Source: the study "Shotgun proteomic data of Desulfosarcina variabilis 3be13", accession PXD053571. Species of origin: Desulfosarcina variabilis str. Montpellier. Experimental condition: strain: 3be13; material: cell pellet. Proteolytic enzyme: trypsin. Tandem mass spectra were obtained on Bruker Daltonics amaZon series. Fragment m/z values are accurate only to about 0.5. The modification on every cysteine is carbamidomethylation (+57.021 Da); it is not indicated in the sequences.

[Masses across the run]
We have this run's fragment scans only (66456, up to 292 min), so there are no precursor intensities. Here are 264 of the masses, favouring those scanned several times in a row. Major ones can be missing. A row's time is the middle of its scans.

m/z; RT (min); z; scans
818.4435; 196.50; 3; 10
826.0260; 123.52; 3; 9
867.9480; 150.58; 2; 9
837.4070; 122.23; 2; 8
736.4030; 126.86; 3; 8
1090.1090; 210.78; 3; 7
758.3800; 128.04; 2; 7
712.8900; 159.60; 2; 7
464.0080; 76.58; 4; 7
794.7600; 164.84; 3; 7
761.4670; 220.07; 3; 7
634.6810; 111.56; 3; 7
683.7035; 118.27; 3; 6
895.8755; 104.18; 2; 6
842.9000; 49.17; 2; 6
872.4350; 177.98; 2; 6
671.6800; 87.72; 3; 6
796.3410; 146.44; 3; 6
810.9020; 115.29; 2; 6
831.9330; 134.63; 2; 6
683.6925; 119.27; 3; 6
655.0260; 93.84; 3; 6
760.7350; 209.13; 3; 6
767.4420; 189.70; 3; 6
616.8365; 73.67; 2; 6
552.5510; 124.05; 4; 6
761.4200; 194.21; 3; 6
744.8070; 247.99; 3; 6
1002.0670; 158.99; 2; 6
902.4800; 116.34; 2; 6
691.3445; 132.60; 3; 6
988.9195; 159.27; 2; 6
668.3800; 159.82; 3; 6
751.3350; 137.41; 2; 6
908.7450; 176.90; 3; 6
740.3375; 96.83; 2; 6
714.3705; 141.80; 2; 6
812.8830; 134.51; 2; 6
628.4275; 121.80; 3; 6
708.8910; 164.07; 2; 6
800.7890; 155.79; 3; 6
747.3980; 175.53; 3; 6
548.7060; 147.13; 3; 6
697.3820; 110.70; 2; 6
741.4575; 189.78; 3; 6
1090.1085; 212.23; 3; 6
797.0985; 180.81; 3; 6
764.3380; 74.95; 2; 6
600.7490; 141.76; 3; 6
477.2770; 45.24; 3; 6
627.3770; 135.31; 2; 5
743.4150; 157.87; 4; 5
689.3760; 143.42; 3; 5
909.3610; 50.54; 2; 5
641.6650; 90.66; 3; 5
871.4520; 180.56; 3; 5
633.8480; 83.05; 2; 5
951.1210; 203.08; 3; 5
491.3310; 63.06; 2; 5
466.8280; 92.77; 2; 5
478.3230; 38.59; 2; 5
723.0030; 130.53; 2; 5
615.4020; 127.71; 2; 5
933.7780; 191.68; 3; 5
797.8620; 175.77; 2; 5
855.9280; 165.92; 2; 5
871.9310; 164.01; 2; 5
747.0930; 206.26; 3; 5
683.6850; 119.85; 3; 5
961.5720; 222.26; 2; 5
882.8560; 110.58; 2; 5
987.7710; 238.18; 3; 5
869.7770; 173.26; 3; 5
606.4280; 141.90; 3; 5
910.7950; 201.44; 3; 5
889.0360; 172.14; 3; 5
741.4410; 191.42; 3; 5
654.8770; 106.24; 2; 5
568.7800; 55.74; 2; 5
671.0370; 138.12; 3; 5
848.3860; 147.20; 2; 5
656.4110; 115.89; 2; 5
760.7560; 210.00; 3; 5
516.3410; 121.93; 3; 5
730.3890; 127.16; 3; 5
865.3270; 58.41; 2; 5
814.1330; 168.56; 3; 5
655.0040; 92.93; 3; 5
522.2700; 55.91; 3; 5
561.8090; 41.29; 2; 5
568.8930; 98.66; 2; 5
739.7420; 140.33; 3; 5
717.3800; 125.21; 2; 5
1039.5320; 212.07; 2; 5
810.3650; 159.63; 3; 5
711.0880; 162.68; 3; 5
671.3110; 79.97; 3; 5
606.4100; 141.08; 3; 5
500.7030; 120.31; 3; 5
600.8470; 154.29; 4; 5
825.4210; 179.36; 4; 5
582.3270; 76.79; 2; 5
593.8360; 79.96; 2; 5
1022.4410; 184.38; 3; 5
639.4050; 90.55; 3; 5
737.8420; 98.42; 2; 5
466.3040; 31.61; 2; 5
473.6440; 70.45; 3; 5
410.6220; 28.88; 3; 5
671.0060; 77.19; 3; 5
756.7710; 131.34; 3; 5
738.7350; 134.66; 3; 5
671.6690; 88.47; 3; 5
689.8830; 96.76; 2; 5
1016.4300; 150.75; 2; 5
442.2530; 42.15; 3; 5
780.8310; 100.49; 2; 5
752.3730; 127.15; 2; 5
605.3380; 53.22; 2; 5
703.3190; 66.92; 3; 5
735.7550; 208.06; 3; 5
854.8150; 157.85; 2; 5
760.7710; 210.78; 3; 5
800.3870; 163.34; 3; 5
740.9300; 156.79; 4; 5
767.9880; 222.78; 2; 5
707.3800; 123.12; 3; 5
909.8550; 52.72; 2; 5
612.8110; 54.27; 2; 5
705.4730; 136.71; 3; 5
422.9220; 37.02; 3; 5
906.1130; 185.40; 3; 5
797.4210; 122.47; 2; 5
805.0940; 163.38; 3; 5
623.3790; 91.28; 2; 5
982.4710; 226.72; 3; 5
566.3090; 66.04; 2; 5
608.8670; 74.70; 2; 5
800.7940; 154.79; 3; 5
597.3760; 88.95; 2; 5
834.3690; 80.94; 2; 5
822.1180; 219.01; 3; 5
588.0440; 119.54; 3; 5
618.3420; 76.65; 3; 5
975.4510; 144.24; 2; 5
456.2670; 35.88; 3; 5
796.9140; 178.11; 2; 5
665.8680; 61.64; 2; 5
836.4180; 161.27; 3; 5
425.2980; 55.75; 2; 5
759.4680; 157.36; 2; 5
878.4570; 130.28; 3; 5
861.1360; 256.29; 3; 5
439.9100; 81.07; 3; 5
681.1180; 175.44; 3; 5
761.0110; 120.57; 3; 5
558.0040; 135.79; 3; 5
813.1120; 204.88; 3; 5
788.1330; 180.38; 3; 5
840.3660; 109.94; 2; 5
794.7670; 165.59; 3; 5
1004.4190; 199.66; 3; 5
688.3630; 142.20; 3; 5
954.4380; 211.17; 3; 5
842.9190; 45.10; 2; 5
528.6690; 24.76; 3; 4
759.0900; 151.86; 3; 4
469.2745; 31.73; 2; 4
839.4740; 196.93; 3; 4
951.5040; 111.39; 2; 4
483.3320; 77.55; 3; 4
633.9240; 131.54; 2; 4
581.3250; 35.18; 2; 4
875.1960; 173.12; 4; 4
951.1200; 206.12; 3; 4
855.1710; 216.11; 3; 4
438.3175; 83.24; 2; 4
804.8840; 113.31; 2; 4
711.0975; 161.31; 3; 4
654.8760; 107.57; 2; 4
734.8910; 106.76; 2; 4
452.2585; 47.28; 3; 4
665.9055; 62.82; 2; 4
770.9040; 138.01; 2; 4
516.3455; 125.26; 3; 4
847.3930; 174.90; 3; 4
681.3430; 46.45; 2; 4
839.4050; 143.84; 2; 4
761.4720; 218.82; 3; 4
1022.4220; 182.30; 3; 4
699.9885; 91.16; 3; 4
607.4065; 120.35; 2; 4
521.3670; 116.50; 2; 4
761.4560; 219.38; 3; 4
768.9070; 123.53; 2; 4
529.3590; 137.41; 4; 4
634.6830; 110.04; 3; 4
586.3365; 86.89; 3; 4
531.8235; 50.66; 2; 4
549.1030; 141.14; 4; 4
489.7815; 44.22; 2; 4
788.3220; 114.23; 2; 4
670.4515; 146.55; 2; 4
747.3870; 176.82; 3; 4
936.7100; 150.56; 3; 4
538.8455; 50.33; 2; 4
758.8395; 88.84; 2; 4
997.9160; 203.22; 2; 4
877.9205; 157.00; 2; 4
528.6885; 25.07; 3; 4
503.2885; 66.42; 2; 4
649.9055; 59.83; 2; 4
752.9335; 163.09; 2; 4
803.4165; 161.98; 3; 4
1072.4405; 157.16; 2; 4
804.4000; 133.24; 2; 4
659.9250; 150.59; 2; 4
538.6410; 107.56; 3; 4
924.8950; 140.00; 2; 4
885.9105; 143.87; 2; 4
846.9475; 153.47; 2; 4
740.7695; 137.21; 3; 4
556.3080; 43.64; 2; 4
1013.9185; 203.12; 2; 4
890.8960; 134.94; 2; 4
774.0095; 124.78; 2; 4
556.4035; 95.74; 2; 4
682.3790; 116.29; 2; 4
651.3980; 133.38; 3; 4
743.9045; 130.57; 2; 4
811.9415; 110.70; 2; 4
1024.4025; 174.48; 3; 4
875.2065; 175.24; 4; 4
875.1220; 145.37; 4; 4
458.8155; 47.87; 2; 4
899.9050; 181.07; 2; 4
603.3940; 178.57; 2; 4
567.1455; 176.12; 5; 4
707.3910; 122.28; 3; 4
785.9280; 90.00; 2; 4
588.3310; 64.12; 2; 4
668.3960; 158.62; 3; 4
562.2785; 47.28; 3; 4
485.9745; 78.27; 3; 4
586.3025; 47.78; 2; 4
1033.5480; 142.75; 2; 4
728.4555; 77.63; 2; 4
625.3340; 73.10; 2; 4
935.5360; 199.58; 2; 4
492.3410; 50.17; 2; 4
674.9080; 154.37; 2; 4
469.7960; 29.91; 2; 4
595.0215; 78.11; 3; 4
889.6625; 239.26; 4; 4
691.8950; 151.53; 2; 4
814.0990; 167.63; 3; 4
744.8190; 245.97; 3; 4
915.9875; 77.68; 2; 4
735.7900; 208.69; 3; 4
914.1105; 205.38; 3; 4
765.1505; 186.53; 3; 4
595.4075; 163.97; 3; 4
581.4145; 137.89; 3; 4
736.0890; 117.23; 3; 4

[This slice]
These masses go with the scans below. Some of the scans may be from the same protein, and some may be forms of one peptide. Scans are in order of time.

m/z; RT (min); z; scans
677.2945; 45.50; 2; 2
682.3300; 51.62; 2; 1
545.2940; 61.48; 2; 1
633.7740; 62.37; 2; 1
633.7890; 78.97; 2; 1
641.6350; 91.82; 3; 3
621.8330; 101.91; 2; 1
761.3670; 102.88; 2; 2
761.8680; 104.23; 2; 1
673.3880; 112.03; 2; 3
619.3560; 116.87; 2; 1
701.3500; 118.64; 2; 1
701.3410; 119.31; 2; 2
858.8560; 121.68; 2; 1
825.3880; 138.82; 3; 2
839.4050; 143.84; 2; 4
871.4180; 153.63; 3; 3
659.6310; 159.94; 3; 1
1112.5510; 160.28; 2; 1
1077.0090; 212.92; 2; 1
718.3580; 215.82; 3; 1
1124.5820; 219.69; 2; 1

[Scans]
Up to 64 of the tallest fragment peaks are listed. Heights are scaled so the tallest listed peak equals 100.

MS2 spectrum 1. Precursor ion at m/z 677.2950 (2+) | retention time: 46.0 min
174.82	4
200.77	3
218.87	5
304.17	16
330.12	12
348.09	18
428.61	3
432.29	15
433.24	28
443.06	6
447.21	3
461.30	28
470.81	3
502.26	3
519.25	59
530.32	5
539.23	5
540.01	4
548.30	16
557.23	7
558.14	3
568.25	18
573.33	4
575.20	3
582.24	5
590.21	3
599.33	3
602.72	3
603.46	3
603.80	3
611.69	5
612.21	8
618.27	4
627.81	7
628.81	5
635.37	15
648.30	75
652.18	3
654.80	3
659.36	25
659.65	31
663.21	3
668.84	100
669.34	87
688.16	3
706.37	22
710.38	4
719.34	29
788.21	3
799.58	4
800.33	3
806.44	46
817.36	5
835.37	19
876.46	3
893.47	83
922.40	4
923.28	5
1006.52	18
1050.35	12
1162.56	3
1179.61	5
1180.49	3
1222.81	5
Call: MSEISSAESQER
P(correct): 0.99
Next best: none
Annotation:
y8: 893.47
y5: 648.30
y4: 519.25
y7: 806.44
y6: 719.34
b4: 461.30
a4: 433.24
b7: 706.37
b8: 835.37
y9: 1006.52
b3: 348.09
y10++: 568.25
b5: 548.30
y2: 304.17
b6: 635.37
y3: 432.29
b10: 1050.35
b3-H2O: 330.12
b5-H2O: 530.32
b11: 1179.61
b8-H2O: 817.36
b9: 922.40
y8++: 447.21
y4-NH3: 502.26
b11 iso1: 1180.49
b11-NH3: 1162.56
y8-NH3: 876.46

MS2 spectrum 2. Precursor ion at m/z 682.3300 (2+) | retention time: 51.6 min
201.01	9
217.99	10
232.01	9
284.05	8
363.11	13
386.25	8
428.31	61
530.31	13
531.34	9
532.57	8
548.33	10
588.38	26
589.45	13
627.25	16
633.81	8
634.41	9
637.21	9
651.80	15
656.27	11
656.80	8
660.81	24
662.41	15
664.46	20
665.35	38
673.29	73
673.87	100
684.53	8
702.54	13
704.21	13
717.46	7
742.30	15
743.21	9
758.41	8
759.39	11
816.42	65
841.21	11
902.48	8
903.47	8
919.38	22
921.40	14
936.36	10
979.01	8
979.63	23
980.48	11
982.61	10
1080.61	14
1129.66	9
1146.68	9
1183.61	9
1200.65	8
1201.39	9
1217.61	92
Call: GPETYNNCPIAK
P(correct): 0.99
Next best: none
Annotation:
b11: 1217.61
prec-H2O++: 673.29
y7: 816.42
y4: 428.31
y5: 588.38
y8: 979.63
b8-NH3: 919.38
b6: 662.41
y9: 1080.61
b5-H2O: 530.31
y6: 702.54
y5 iso1: 589.45
y8 iso1: 980.48
b7-NH3: 759.39
b8: 936.36
y2: 217.99
b5: 548.33
a6: 634.41
b10: 1146.68
b10-NH3: 1129.66
b7-H2O: 758.41
b3: 284.05
b11-NH3: 1200.65

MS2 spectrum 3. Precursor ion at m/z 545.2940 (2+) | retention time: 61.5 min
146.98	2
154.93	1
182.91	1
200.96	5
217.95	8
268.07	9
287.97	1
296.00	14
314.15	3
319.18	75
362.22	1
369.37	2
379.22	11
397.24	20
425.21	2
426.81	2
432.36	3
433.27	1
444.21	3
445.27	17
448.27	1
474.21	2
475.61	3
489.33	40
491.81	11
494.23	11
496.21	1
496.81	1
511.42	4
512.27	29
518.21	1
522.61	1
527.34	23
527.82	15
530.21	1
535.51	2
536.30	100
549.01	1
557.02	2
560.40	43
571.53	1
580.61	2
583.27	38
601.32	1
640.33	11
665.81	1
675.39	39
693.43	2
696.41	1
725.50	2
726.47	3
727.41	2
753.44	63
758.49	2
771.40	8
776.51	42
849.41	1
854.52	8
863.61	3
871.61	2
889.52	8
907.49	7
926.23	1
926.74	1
Call: EAITDAGITAK
P(correct): 0.99
Next best: none
Annotation:
prec-H2O++: 536.30
y3: 319.18
b8-H2O: 753.44
y6: 560.40
y8: 776.51
y5: 489.33
y7: 675.39
b6-H2O: 583.27
b5-H2O: 512.27
b4-H2O: 397.24
y9++: 445.27
b7-H2O: 640.33
b9-H2O: 854.52
b8: 771.40
y9: 889.52
y4: 432.36
b3: 314.15
y8-H2O: 758.49
y4 iso1: 433.27

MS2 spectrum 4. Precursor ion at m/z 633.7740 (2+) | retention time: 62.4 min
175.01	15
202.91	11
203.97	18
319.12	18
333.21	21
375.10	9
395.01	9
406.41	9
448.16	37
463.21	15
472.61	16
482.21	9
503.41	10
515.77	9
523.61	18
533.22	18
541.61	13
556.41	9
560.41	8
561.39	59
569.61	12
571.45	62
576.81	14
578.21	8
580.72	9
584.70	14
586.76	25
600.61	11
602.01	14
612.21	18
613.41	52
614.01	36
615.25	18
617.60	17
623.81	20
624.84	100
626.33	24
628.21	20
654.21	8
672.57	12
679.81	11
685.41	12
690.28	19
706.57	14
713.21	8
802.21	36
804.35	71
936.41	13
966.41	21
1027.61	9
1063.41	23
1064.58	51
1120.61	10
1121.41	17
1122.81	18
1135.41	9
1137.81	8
Call: MAEMNEIEDGK
P(correct): 0.99
Next best: none
Annotation:
prec-H2O++: 624.84
y7: 804.35
y5: 561.39
y9: 1064.58
y4: 448.16
b9: 1063.41
y6: 690.28
y2: 203.97
y3: 319.12
a2: 175.01
b4: 463.21
b2: 202.91
y10: 1135.41

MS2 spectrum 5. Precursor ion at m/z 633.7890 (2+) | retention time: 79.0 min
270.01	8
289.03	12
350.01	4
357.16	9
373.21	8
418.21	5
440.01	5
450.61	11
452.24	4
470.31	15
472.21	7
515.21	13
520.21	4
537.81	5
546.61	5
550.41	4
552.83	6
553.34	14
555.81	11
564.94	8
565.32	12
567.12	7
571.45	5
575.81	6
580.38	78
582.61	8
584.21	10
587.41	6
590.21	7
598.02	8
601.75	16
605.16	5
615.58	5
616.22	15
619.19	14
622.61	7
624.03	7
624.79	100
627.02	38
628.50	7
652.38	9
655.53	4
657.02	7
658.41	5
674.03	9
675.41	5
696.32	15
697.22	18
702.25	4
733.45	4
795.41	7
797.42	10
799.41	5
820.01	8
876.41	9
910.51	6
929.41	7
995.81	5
Call: VGAELTMM[Oxidation]ENR
P(correct): 0.90
Next best: VGAELTM[Oxidation]MENR (0.05)
The fragments leave the site open.
Annotation under the best match:
prec-H2O++: 624.79
y5: 696.32
b5: 470.31
b6-H2O: 553.34
y4: 565.32
y9++: 555.81
y6: 797.42
y10++: 584.21
b4: 357.16
y7: 910.51
b6: 571.45
y3: 418.21
b5-H2O: 452.24
b7: 702.25

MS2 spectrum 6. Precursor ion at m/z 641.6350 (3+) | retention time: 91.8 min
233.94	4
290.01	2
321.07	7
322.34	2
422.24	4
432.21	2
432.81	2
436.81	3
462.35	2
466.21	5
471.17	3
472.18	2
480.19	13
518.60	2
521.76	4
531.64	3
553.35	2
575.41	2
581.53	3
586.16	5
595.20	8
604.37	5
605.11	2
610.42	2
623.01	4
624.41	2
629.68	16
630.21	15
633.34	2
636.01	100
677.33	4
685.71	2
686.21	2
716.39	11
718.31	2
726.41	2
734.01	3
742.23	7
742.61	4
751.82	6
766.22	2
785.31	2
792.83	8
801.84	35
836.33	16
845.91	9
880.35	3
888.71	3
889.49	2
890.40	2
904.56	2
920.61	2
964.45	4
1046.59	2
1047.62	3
Call: ATHEYGAGTATFYMTSSK
P(correct): 0.99
Next best: none
Annotation:
prec-H2O+++: 636.01
b15++: 801.84
b16-H2O++: 836.33
b10++: 480.19
y6: 716.39
b15-H2O++: 792.83
b12-H2O++: 595.20
y3: 321.07
b12++: 604.37
y4: 422.24
y8: 964.45
b13++: 685.71

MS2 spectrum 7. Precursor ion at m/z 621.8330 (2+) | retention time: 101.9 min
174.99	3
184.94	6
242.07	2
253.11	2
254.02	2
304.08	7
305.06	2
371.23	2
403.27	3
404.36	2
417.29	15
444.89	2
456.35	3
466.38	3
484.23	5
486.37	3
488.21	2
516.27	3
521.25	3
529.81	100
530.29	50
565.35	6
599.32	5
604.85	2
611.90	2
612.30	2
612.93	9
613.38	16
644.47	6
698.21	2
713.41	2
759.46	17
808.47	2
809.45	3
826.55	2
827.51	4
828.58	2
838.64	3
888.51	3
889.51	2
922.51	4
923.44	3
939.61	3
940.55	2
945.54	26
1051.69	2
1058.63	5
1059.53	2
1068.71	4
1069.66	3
Call: LALGEDNIIER
P(correct): 0.99
Next best: none
Annotation:
y9++: 529.81
y4: 530.29
y8: 945.54
y6: 759.46
y3: 417.29
prec-H2O++: 612.93
y2: 304.08
y10++: 565.35
y5: 644.47
y9: 1058.63
b5: 484.23
b6: 599.32
b9-NH3: 922.51
b10: 1068.71
y7: 888.51
b8-NH3: 809.45
a5: 456.35
b5-H2O: 466.38
b10 iso1: 1069.66
b9: 939.61
y9 iso1: 1059.53
b8: 826.55
y7 iso1: 889.51
y7++: 444.89
b10-NH3: 1051.69
b7: 713.41
b8-H2O: 808.47

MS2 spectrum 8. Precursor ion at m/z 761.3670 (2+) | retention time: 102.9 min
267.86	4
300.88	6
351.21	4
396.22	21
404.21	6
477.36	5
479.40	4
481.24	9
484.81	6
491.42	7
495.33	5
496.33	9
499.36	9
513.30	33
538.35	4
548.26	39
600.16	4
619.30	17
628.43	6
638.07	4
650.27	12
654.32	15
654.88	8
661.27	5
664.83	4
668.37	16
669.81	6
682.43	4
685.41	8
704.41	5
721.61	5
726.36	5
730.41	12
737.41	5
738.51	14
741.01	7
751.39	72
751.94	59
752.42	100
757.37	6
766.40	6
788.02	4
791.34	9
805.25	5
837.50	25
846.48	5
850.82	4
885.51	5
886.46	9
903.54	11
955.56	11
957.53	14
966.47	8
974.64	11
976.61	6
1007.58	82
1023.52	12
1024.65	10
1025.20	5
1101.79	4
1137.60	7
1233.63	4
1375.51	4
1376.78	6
Call: TLNGLGEAFAGSDAAK
P(correct): 0.99
Next best: none
Annotation:
prec-H2O++: 752.42
y6: 548.26
y9: 837.50
y7: 619.30
b7-NH3: 668.37
y14++: 654.32
b10-NH3: 957.53
b8-H2O: 738.51
y11: 1023.52
b9: 903.54
b10: 974.64
b9-NH3: 886.46
b5-H2O: 481.24
b5: 499.36
y10: 966.47
b7: 685.41
y5: 491.42
y4: 404.21
y8: 766.40
b9-H2O: 885.51
b13: 1233.63
b6-H2O: 538.35

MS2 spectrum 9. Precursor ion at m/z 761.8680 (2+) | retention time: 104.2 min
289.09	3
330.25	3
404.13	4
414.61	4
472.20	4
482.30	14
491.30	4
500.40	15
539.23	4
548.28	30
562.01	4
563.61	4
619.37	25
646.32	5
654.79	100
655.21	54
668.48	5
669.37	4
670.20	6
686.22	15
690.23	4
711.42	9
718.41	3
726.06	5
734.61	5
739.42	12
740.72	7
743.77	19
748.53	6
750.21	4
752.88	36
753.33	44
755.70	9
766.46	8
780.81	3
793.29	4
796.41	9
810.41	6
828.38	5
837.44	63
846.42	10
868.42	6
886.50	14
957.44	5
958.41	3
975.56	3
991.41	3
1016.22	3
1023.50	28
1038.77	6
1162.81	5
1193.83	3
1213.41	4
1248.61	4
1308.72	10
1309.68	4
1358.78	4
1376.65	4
Against scan 8, the neutral mass is about 1.00 Da heavier. The peaks in common include that scan's y4, y5, y6, y7, y8, y9, y11 and y14++.
Call: TLN[Deamidated]GLGEAFAGSDAAK
P(correct): 0.98
Next best: none
Annotation:
y14++: 654.79
y9: 837.44
prec-H2O++: 753.33
y6: 548.28
y11: 1023.50
y7: 619.37
b5: 500.40
b7: 686.22
b5-H2O: 482.30
b9-H2O: 886.50
b8-H2O: 739.42
y14: 1308.72
y15++: 711.42
y8: 766.46
y8-H2O: 748.53
b10-H2O: 957.44
b7-H2O: 668.48
b6-H2O: 539.23
b15-H2O: 1358.78
y4: 404.13
y14 iso1: 1309.68
y5: 491.30
b15: 1376.65
b10: 975.56
b3: 330.25
y3: 289.09

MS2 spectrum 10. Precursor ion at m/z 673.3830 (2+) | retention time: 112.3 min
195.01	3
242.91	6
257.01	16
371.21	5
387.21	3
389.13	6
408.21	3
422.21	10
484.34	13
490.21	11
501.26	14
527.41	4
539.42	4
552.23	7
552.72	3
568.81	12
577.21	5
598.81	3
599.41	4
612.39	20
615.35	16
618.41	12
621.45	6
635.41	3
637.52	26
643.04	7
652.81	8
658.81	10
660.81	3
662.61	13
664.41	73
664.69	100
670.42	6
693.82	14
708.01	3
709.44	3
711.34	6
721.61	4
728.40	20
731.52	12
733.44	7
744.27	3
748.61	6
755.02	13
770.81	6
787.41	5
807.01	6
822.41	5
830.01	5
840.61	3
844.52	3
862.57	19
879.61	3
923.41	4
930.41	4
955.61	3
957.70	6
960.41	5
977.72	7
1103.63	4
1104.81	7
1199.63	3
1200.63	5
Call: IEQLMLQTIEK
P(correct): 0.99
Next best: none
Annotation:
prec-H2O++: 664.69
b6: 728.40
y7: 862.57
b5: 615.35
b4: 484.34
y5: 618.41
y6: 731.52
y4: 490.21
b6-NH3: 711.34
b3: 371.21
y9: 1103.63
y7-H2O: 844.52
b10: 1199.63

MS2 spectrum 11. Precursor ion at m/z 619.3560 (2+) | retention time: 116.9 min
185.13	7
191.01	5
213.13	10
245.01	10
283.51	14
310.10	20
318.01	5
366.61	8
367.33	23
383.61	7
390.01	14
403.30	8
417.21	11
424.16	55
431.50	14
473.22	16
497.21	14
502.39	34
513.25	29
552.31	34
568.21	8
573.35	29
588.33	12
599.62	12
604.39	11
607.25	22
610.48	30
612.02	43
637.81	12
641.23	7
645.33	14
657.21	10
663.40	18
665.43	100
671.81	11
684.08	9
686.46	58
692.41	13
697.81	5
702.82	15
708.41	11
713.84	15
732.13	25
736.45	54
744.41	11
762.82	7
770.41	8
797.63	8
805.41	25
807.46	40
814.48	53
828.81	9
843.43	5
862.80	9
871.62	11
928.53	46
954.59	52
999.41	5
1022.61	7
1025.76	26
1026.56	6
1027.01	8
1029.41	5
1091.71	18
Call: LVAFAAIQGGYK
P(correct): 0.99
Next best: none
Annotation:
y6: 665.43
b7: 686.46
y4: 424.16
y7: 736.45
b8: 814.48
y9: 954.59
b10: 928.53
y8: 807.46
b5: 502.39
y5: 552.31
prec-H2O++: 610.48
y10++: 513.25
b6: 573.35
y3: 367.33
y2: 310.10
b11: 1091.71
b9: 871.62
b2: 213.13
a4: 403.30
b8-NH3: 797.63
a2: 185.13

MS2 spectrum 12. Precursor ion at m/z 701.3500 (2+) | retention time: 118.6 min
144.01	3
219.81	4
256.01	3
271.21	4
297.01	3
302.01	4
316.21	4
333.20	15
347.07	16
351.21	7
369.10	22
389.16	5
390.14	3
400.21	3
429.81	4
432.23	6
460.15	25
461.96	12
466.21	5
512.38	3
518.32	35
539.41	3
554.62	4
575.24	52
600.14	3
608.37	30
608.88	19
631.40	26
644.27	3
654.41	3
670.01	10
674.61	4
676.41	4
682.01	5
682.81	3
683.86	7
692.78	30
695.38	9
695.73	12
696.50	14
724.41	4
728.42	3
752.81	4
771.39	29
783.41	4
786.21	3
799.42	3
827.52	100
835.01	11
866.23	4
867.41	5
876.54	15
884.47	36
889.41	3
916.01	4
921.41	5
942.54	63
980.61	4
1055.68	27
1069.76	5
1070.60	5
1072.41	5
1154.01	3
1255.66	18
Call: GECIDPVLGQWK
P(correct): 0.99
Next best: none
Annotation:
y7: 827.52
y8: 942.54
b5: 575.24
b8: 884.47
y4: 518.32
prec-H2O++: 692.78
y10++: 608.37
b7: 771.39
y9: 1055.68
y5: 631.40
b4: 460.15
b11: 1255.66
b3: 347.07
y2: 333.20
a4: 432.23
y2-NH3: 316.21
b6-H2O: 654.41
a6: 644.27

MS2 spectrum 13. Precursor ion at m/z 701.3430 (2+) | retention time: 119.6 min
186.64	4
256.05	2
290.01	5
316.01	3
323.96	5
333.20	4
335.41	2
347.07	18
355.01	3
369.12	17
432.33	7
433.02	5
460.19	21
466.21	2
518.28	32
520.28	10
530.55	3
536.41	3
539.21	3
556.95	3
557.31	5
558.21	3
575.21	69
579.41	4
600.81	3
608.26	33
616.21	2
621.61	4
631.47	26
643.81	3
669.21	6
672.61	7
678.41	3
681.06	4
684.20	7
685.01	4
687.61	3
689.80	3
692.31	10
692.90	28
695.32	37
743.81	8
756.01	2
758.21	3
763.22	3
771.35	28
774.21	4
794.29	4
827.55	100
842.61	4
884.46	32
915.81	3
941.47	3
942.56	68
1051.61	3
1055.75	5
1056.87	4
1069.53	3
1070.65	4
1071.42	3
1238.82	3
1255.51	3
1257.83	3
The same precursor as scan 12. The peaks in common include scan 12's b11, y2, y4, y5, y7, y8, y9 and y10++.
Call: GECIDPVLGQWK
P(correct): 0.99
Next best: none
Annotation:
y7: 827.55
b5: 575.21
y8: 942.56
y10++: 608.26
y4: 518.28
b8: 884.46
b7: 771.35
y5: 631.47
b4: 460.19
b3: 347.07
prec-H2O++: 692.31
a4: 432.33
b5-H2O: 557.31
y9: 1055.75
y9 iso1: 1056.87
y2: 333.20
b9: 941.47
b10: 1069.53
b11: 1255.51
b10-H2O: 1051.61

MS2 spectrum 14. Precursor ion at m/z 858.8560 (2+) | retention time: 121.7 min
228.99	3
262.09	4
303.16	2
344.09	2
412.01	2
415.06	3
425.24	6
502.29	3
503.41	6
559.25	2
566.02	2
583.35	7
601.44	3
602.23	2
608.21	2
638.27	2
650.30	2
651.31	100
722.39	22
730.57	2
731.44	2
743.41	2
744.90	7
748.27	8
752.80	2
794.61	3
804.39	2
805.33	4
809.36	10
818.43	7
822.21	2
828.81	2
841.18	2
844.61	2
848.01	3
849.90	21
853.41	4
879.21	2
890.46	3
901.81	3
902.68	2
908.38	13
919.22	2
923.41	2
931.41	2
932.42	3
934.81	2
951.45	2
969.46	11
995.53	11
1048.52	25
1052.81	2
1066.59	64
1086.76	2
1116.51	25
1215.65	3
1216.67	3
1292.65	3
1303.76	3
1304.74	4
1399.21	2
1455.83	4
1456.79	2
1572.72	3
Call: DIDASVFCSAPEYDK
P(correct): 0.99
Next best: none
Annotation:
y5: 651.31
b10: 1066.59
b10-H2O: 1048.52
y9: 1116.51
y6: 722.39
prec-H2O++: 849.90
b8: 908.38
b9: 995.53
y8: 969.46
y7: 809.36
b7: 748.27
b6-H2O: 583.35
y13++: 744.90
y3: 425.24
y2: 262.09
b6: 601.44
b5: 502.29
b12: 1292.65
y10: 1215.65
b8-H2O: 890.46
b3: 344.09
y8-H2O: 951.45

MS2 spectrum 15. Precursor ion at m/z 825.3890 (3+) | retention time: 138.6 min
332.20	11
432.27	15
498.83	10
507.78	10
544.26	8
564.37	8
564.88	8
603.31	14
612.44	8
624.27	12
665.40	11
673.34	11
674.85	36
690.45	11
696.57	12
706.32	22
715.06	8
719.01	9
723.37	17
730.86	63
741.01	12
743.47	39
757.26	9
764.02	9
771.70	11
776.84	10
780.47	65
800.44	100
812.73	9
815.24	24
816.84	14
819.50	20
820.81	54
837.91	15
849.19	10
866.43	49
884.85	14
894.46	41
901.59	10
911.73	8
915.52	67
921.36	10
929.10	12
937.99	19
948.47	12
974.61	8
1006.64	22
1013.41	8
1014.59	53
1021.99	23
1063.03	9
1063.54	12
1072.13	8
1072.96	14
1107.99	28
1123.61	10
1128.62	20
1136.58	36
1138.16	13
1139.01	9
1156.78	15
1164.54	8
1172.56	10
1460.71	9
Call: MAEMNEIEDGKVIVDGPDVGDLK
P(correct): 0.99
Next best: none
Annotation:
y8: 800.44
y9: 915.52
b14++: 780.47
b13++: 730.86
y10: 1014.59
b16++: 866.43
y7: 743.47
y21++: 1136.58
b21++: 1107.99
b19++: 1021.99
y19++: 1006.64
b6: 706.32
y4: 432.27
b15++: 837.91
b8: 948.47
b9: 1063.54
b3: 332.20
y10++: 507.78
b13: 1460.71
y15++: 764.02
y11++: 564.37
y20++: 1072.13
b22++: 1164.54

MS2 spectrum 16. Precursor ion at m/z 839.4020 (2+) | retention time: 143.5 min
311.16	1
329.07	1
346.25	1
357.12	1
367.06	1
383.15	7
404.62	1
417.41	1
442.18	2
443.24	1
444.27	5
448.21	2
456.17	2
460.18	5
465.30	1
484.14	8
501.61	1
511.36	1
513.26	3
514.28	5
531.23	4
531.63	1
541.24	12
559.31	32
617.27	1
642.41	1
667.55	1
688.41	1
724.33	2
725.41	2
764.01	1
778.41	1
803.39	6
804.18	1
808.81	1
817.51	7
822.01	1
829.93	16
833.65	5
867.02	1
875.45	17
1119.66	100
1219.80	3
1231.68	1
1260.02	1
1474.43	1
Call: MVDGGVPFPMLSDAGGK
P(correct): 0.99
Next best: none
Annotation:
y11: 1119.66
b6: 559.31
y9: 875.45
prec-H2O++: 829.93
b6-H2O: 541.24
b8: 803.39
b5: 460.18
a6: 531.23
b5-H2O: 442.18
y15++: 724.33

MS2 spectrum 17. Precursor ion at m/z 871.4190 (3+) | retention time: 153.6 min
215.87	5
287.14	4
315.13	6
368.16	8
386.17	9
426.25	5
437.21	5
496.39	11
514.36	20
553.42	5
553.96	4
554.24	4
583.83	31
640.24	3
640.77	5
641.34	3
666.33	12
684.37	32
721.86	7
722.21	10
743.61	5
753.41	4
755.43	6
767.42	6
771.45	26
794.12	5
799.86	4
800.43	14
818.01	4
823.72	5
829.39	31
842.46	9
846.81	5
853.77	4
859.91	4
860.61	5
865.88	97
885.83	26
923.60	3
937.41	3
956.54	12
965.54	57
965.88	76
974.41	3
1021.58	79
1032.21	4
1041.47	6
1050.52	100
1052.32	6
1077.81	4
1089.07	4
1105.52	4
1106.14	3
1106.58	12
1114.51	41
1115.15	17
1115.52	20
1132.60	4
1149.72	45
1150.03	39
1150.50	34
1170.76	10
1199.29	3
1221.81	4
Call: SGAVAQGLSAINTYIGDNAKEDYVR
P(correct): 0.99
Next best: none
Annotation:
y19++: 1050.52
prec-H2O+++: 865.88
y18++: 1021.58
y21++: 1149.72
y20++: 1114.51
b8: 684.37
y10++: 583.83
y14++: 829.39
y15++: 885.83
b9: 771.45
b6: 514.36
b8-H2O: 666.33
b6-H2O: 496.39
b13: 1170.76
y12++: 722.21
b5: 386.17
b10: 842.46
b5-H2O: 368.16
b4: 315.13
y3: 437.21
b9-H2O: 753.41
y22++: 1199.29

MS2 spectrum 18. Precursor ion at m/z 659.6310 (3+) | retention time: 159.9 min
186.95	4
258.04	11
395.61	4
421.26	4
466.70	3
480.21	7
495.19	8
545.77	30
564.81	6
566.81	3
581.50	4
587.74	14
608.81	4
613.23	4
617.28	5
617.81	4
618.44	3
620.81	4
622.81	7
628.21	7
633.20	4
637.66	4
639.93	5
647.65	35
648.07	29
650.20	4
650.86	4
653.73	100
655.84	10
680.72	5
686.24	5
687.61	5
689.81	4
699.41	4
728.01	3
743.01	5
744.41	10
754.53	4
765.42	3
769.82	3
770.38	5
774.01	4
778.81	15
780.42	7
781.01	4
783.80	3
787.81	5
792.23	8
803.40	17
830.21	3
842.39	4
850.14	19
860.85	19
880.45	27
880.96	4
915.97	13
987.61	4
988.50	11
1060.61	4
Call: AWYPVWNAGSTYTMAMK
P(correct): 0.99
Next best: none
Annotation:
prec-H2O+++: 653.73
y15++: 860.85
b6: 803.40
y14++: 778.81
y11++: 587.74
b16++: 915.97
b2: 258.04
b8: 988.50
y6: 744.41
y4: 480.21
y12++: 680.72
b3: 421.26
y10: 1060.61
b10++: 566.81
y8++: 466.70

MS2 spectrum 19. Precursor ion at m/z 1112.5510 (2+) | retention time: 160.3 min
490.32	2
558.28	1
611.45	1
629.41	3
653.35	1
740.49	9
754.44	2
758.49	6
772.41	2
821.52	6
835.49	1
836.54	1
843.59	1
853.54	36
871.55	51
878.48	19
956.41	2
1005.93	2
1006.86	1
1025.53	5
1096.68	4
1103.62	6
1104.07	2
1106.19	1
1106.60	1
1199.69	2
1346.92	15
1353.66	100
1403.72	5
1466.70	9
Call: TIVSDIEIPCAFGPAYEGER
P(correct): 0.99
Next best: none
Annotation:
y12: 1353.66
b8: 871.55
b8-H2O: 853.54
y8: 878.48
b12: 1346.92
b7-H2O: 740.49
y13: 1466.70
b7: 758.49
prec-H2O++: 1103.62
y7: 821.52
b13: 1403.72
y9: 1025.53
y10: 1096.68
b6: 629.41
b11: 1199.69
y17++: 956.41
y4: 490.32
y5: 653.35
b6-H2O: 611.45

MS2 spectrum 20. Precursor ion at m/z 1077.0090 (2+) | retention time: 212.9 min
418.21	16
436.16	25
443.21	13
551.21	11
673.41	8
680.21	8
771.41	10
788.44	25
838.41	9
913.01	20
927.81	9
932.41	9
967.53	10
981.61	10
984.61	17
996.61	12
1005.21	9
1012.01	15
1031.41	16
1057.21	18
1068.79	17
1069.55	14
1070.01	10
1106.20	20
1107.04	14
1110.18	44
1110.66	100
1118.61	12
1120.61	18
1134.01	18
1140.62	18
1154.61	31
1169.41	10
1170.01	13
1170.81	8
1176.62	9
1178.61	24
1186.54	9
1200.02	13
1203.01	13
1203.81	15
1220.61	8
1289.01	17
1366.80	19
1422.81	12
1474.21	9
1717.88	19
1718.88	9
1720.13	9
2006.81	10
Call: SLEIVMDLLATMREDCEK
P(correct): 0.99
Next best: none
Annotation:
b7: 788.44
y3: 436.16
b15: 1717.88
y3-H2O: 418.21
b4: 443.21
b9-H2O: 996.61
y4: 551.21
b17: 2006.81
y7: 967.53
b15 iso1: 1718.88
b11: 1186.54
b6: 673.41
y5: 680.21

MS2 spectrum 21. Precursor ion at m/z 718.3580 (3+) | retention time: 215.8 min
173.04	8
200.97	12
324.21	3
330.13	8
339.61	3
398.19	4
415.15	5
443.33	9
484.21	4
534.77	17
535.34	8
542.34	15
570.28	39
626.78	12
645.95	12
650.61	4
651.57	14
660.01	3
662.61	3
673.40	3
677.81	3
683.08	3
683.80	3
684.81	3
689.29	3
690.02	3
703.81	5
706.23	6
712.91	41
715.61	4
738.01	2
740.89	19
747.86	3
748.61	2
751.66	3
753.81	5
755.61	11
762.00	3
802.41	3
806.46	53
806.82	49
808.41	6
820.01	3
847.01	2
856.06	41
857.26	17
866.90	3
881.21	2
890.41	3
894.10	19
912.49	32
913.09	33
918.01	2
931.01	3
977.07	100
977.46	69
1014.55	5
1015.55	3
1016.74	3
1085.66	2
Call: SLEIVMDLLATMREDCEK
P(correct): 0.99
Next best: none
Annotation:
y16++: 977.07
y13++: 806.46
y14++: 856.06
y9++: 570.28
y15++: 912.49
y12++: 740.89
y8++ or b10-H2O++: 534.77
b5: 542.34
y10++: 626.78
b2: 200.97
b4: 443.33
a2: 173.04
b3: 330.13
b9: 1014.55
y7++: 484.21
b6: 673.40
b9 iso1: 1015.55
b10: 1085.66

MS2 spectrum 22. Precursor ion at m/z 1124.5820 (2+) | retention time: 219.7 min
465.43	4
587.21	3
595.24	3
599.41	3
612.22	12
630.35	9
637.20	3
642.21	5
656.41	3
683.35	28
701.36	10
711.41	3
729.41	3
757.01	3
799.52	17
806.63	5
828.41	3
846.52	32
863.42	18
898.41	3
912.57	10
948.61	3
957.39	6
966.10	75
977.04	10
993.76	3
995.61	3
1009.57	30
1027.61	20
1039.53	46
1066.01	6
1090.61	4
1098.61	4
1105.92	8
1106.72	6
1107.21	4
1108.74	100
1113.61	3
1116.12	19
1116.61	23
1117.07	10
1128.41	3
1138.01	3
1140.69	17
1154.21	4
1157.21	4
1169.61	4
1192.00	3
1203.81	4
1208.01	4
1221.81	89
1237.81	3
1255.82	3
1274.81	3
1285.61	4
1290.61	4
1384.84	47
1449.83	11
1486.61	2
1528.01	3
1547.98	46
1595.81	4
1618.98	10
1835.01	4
Call: IGFPNTAYYLPVIYSLTGMK
P(correct): 0.99
Next best: none
Annotation:
y10: 1108.74
y11: 1221.81
y17++: 966.10
y12: 1384.84
y13: 1547.98
y18++: 1039.53
b8-H2O: 846.52
b9-H2O: 1009.57
b7-H2O: 683.35
b9: 1027.61
y7: 799.52
b10: 1140.69
b13: 1449.83
y14: 1618.98
b7: 701.36
y8: 912.57
b6: 630.35
y11-H2O: 1203.81
y10-H2O: 1090.61
b11: 1237.81
y9-H2O: 993.76

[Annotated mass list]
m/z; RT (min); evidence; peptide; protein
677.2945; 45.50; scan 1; MSEISSAESQER; propanoyl-CoA C-acyltransferase (A0A5K8A1T2)
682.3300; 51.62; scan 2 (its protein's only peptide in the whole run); GPETYNNCPIAK; hynB1 (rests on one peptide)
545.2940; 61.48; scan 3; EAITDAGITAK; propanoyl-CoA C-acyltransferase (A0A5K8A1T2)
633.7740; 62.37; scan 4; MAEMNEIEDGK; CO-methylating acetyl-CoA synthase (A0A5K7Z165)
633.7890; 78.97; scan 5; VGAELTMM[Oxidation]ENR (site uncertain); aprA
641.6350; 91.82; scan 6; ATHEYGAGTATFYMTSSK; aprA
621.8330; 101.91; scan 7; LALGEDNIIER; aprA
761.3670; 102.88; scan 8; TLNGLGEAFAGSDAAK; aprA
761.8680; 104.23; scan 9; TLN[Deamidated]GLGEAFAGSDAAK; aprA
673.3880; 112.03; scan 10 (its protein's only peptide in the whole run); IEQLMLQTIEK; Uncharacterized protein (A0A5K7YZ41) (rests on one peptide)
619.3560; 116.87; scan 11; LVAFAAIQGGYK; CO-methylating acetyl-CoA synthase (A0A5K7Z165)
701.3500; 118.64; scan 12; GECIDPVLGQWK; CO-methylating acetyl-CoA synthase (A0A5K7Z165)
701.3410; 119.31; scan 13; GECIDPVLGQWK; CO-methylating acetyl-CoA synthase (A0A5K7Z165)
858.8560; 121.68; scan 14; DIDASVFCSAPEYDK; propanoyl-CoA C-acyltransferase (A0A5K8A1T2)
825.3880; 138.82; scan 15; MAEMNEIEDGKVIVDGPDVGDLK; CO-methylating acetyl-CoA synthase (A0A5K7Z165)
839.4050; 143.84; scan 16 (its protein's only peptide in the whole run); MVDGGVPFPMLSDAGGK; Alkyl hydroperoxide reductase C (A0A5K7Z9I6) (rests on one peptide)
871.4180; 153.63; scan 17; SGAVAQGLSAINTYIGDNAKEDYVR; aprA
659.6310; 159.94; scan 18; AWYPVWNAGSTYTMAMK; aprA
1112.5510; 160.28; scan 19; TIVSDIEIPCAFGPAYEGER; CO-methylating acetyl-CoA synthase (A0A5K7Z165)
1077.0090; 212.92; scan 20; SLEIVMDLLATMREDCEK; aprA
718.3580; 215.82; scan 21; SLEIVMDLLATMREDCEK; aprA
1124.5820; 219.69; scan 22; IGFPNTAYYLPVIYSLTGMK; CO-methylating acetyl-CoA synthase (A0A5K7Z165)

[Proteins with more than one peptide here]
- Scans 1, 3 and 14: 3 peptides of propanoyl-CoA C-acyltransferase (DSCO28_67860, A0A5K8A1T2, Desulfosarcina ovata). These scans cover residues 32-57 and 113-124 of its 389 residues.
- Scans 4, 11, 12, 13, 15, 19 and 22: 6 peptides of CO-methylating acetyl-CoA synthase (DSCW_28530, A0A5K7Z165, Desulfosarcina widdelii). These scans cover residues 4-15, 37-56, 321-340, 363-385 and 562-573 of its 737 residues.
- Scans 5, 6, 7, 8, 9, 17, 18, 20 and 21: 7 peptides of AprA (aprA, A6YCU7, Desulfosarcina variabilis). These scans cover residues 63-87, 175-185, 245-272, 296-311 and 542-577 of its 612 residues.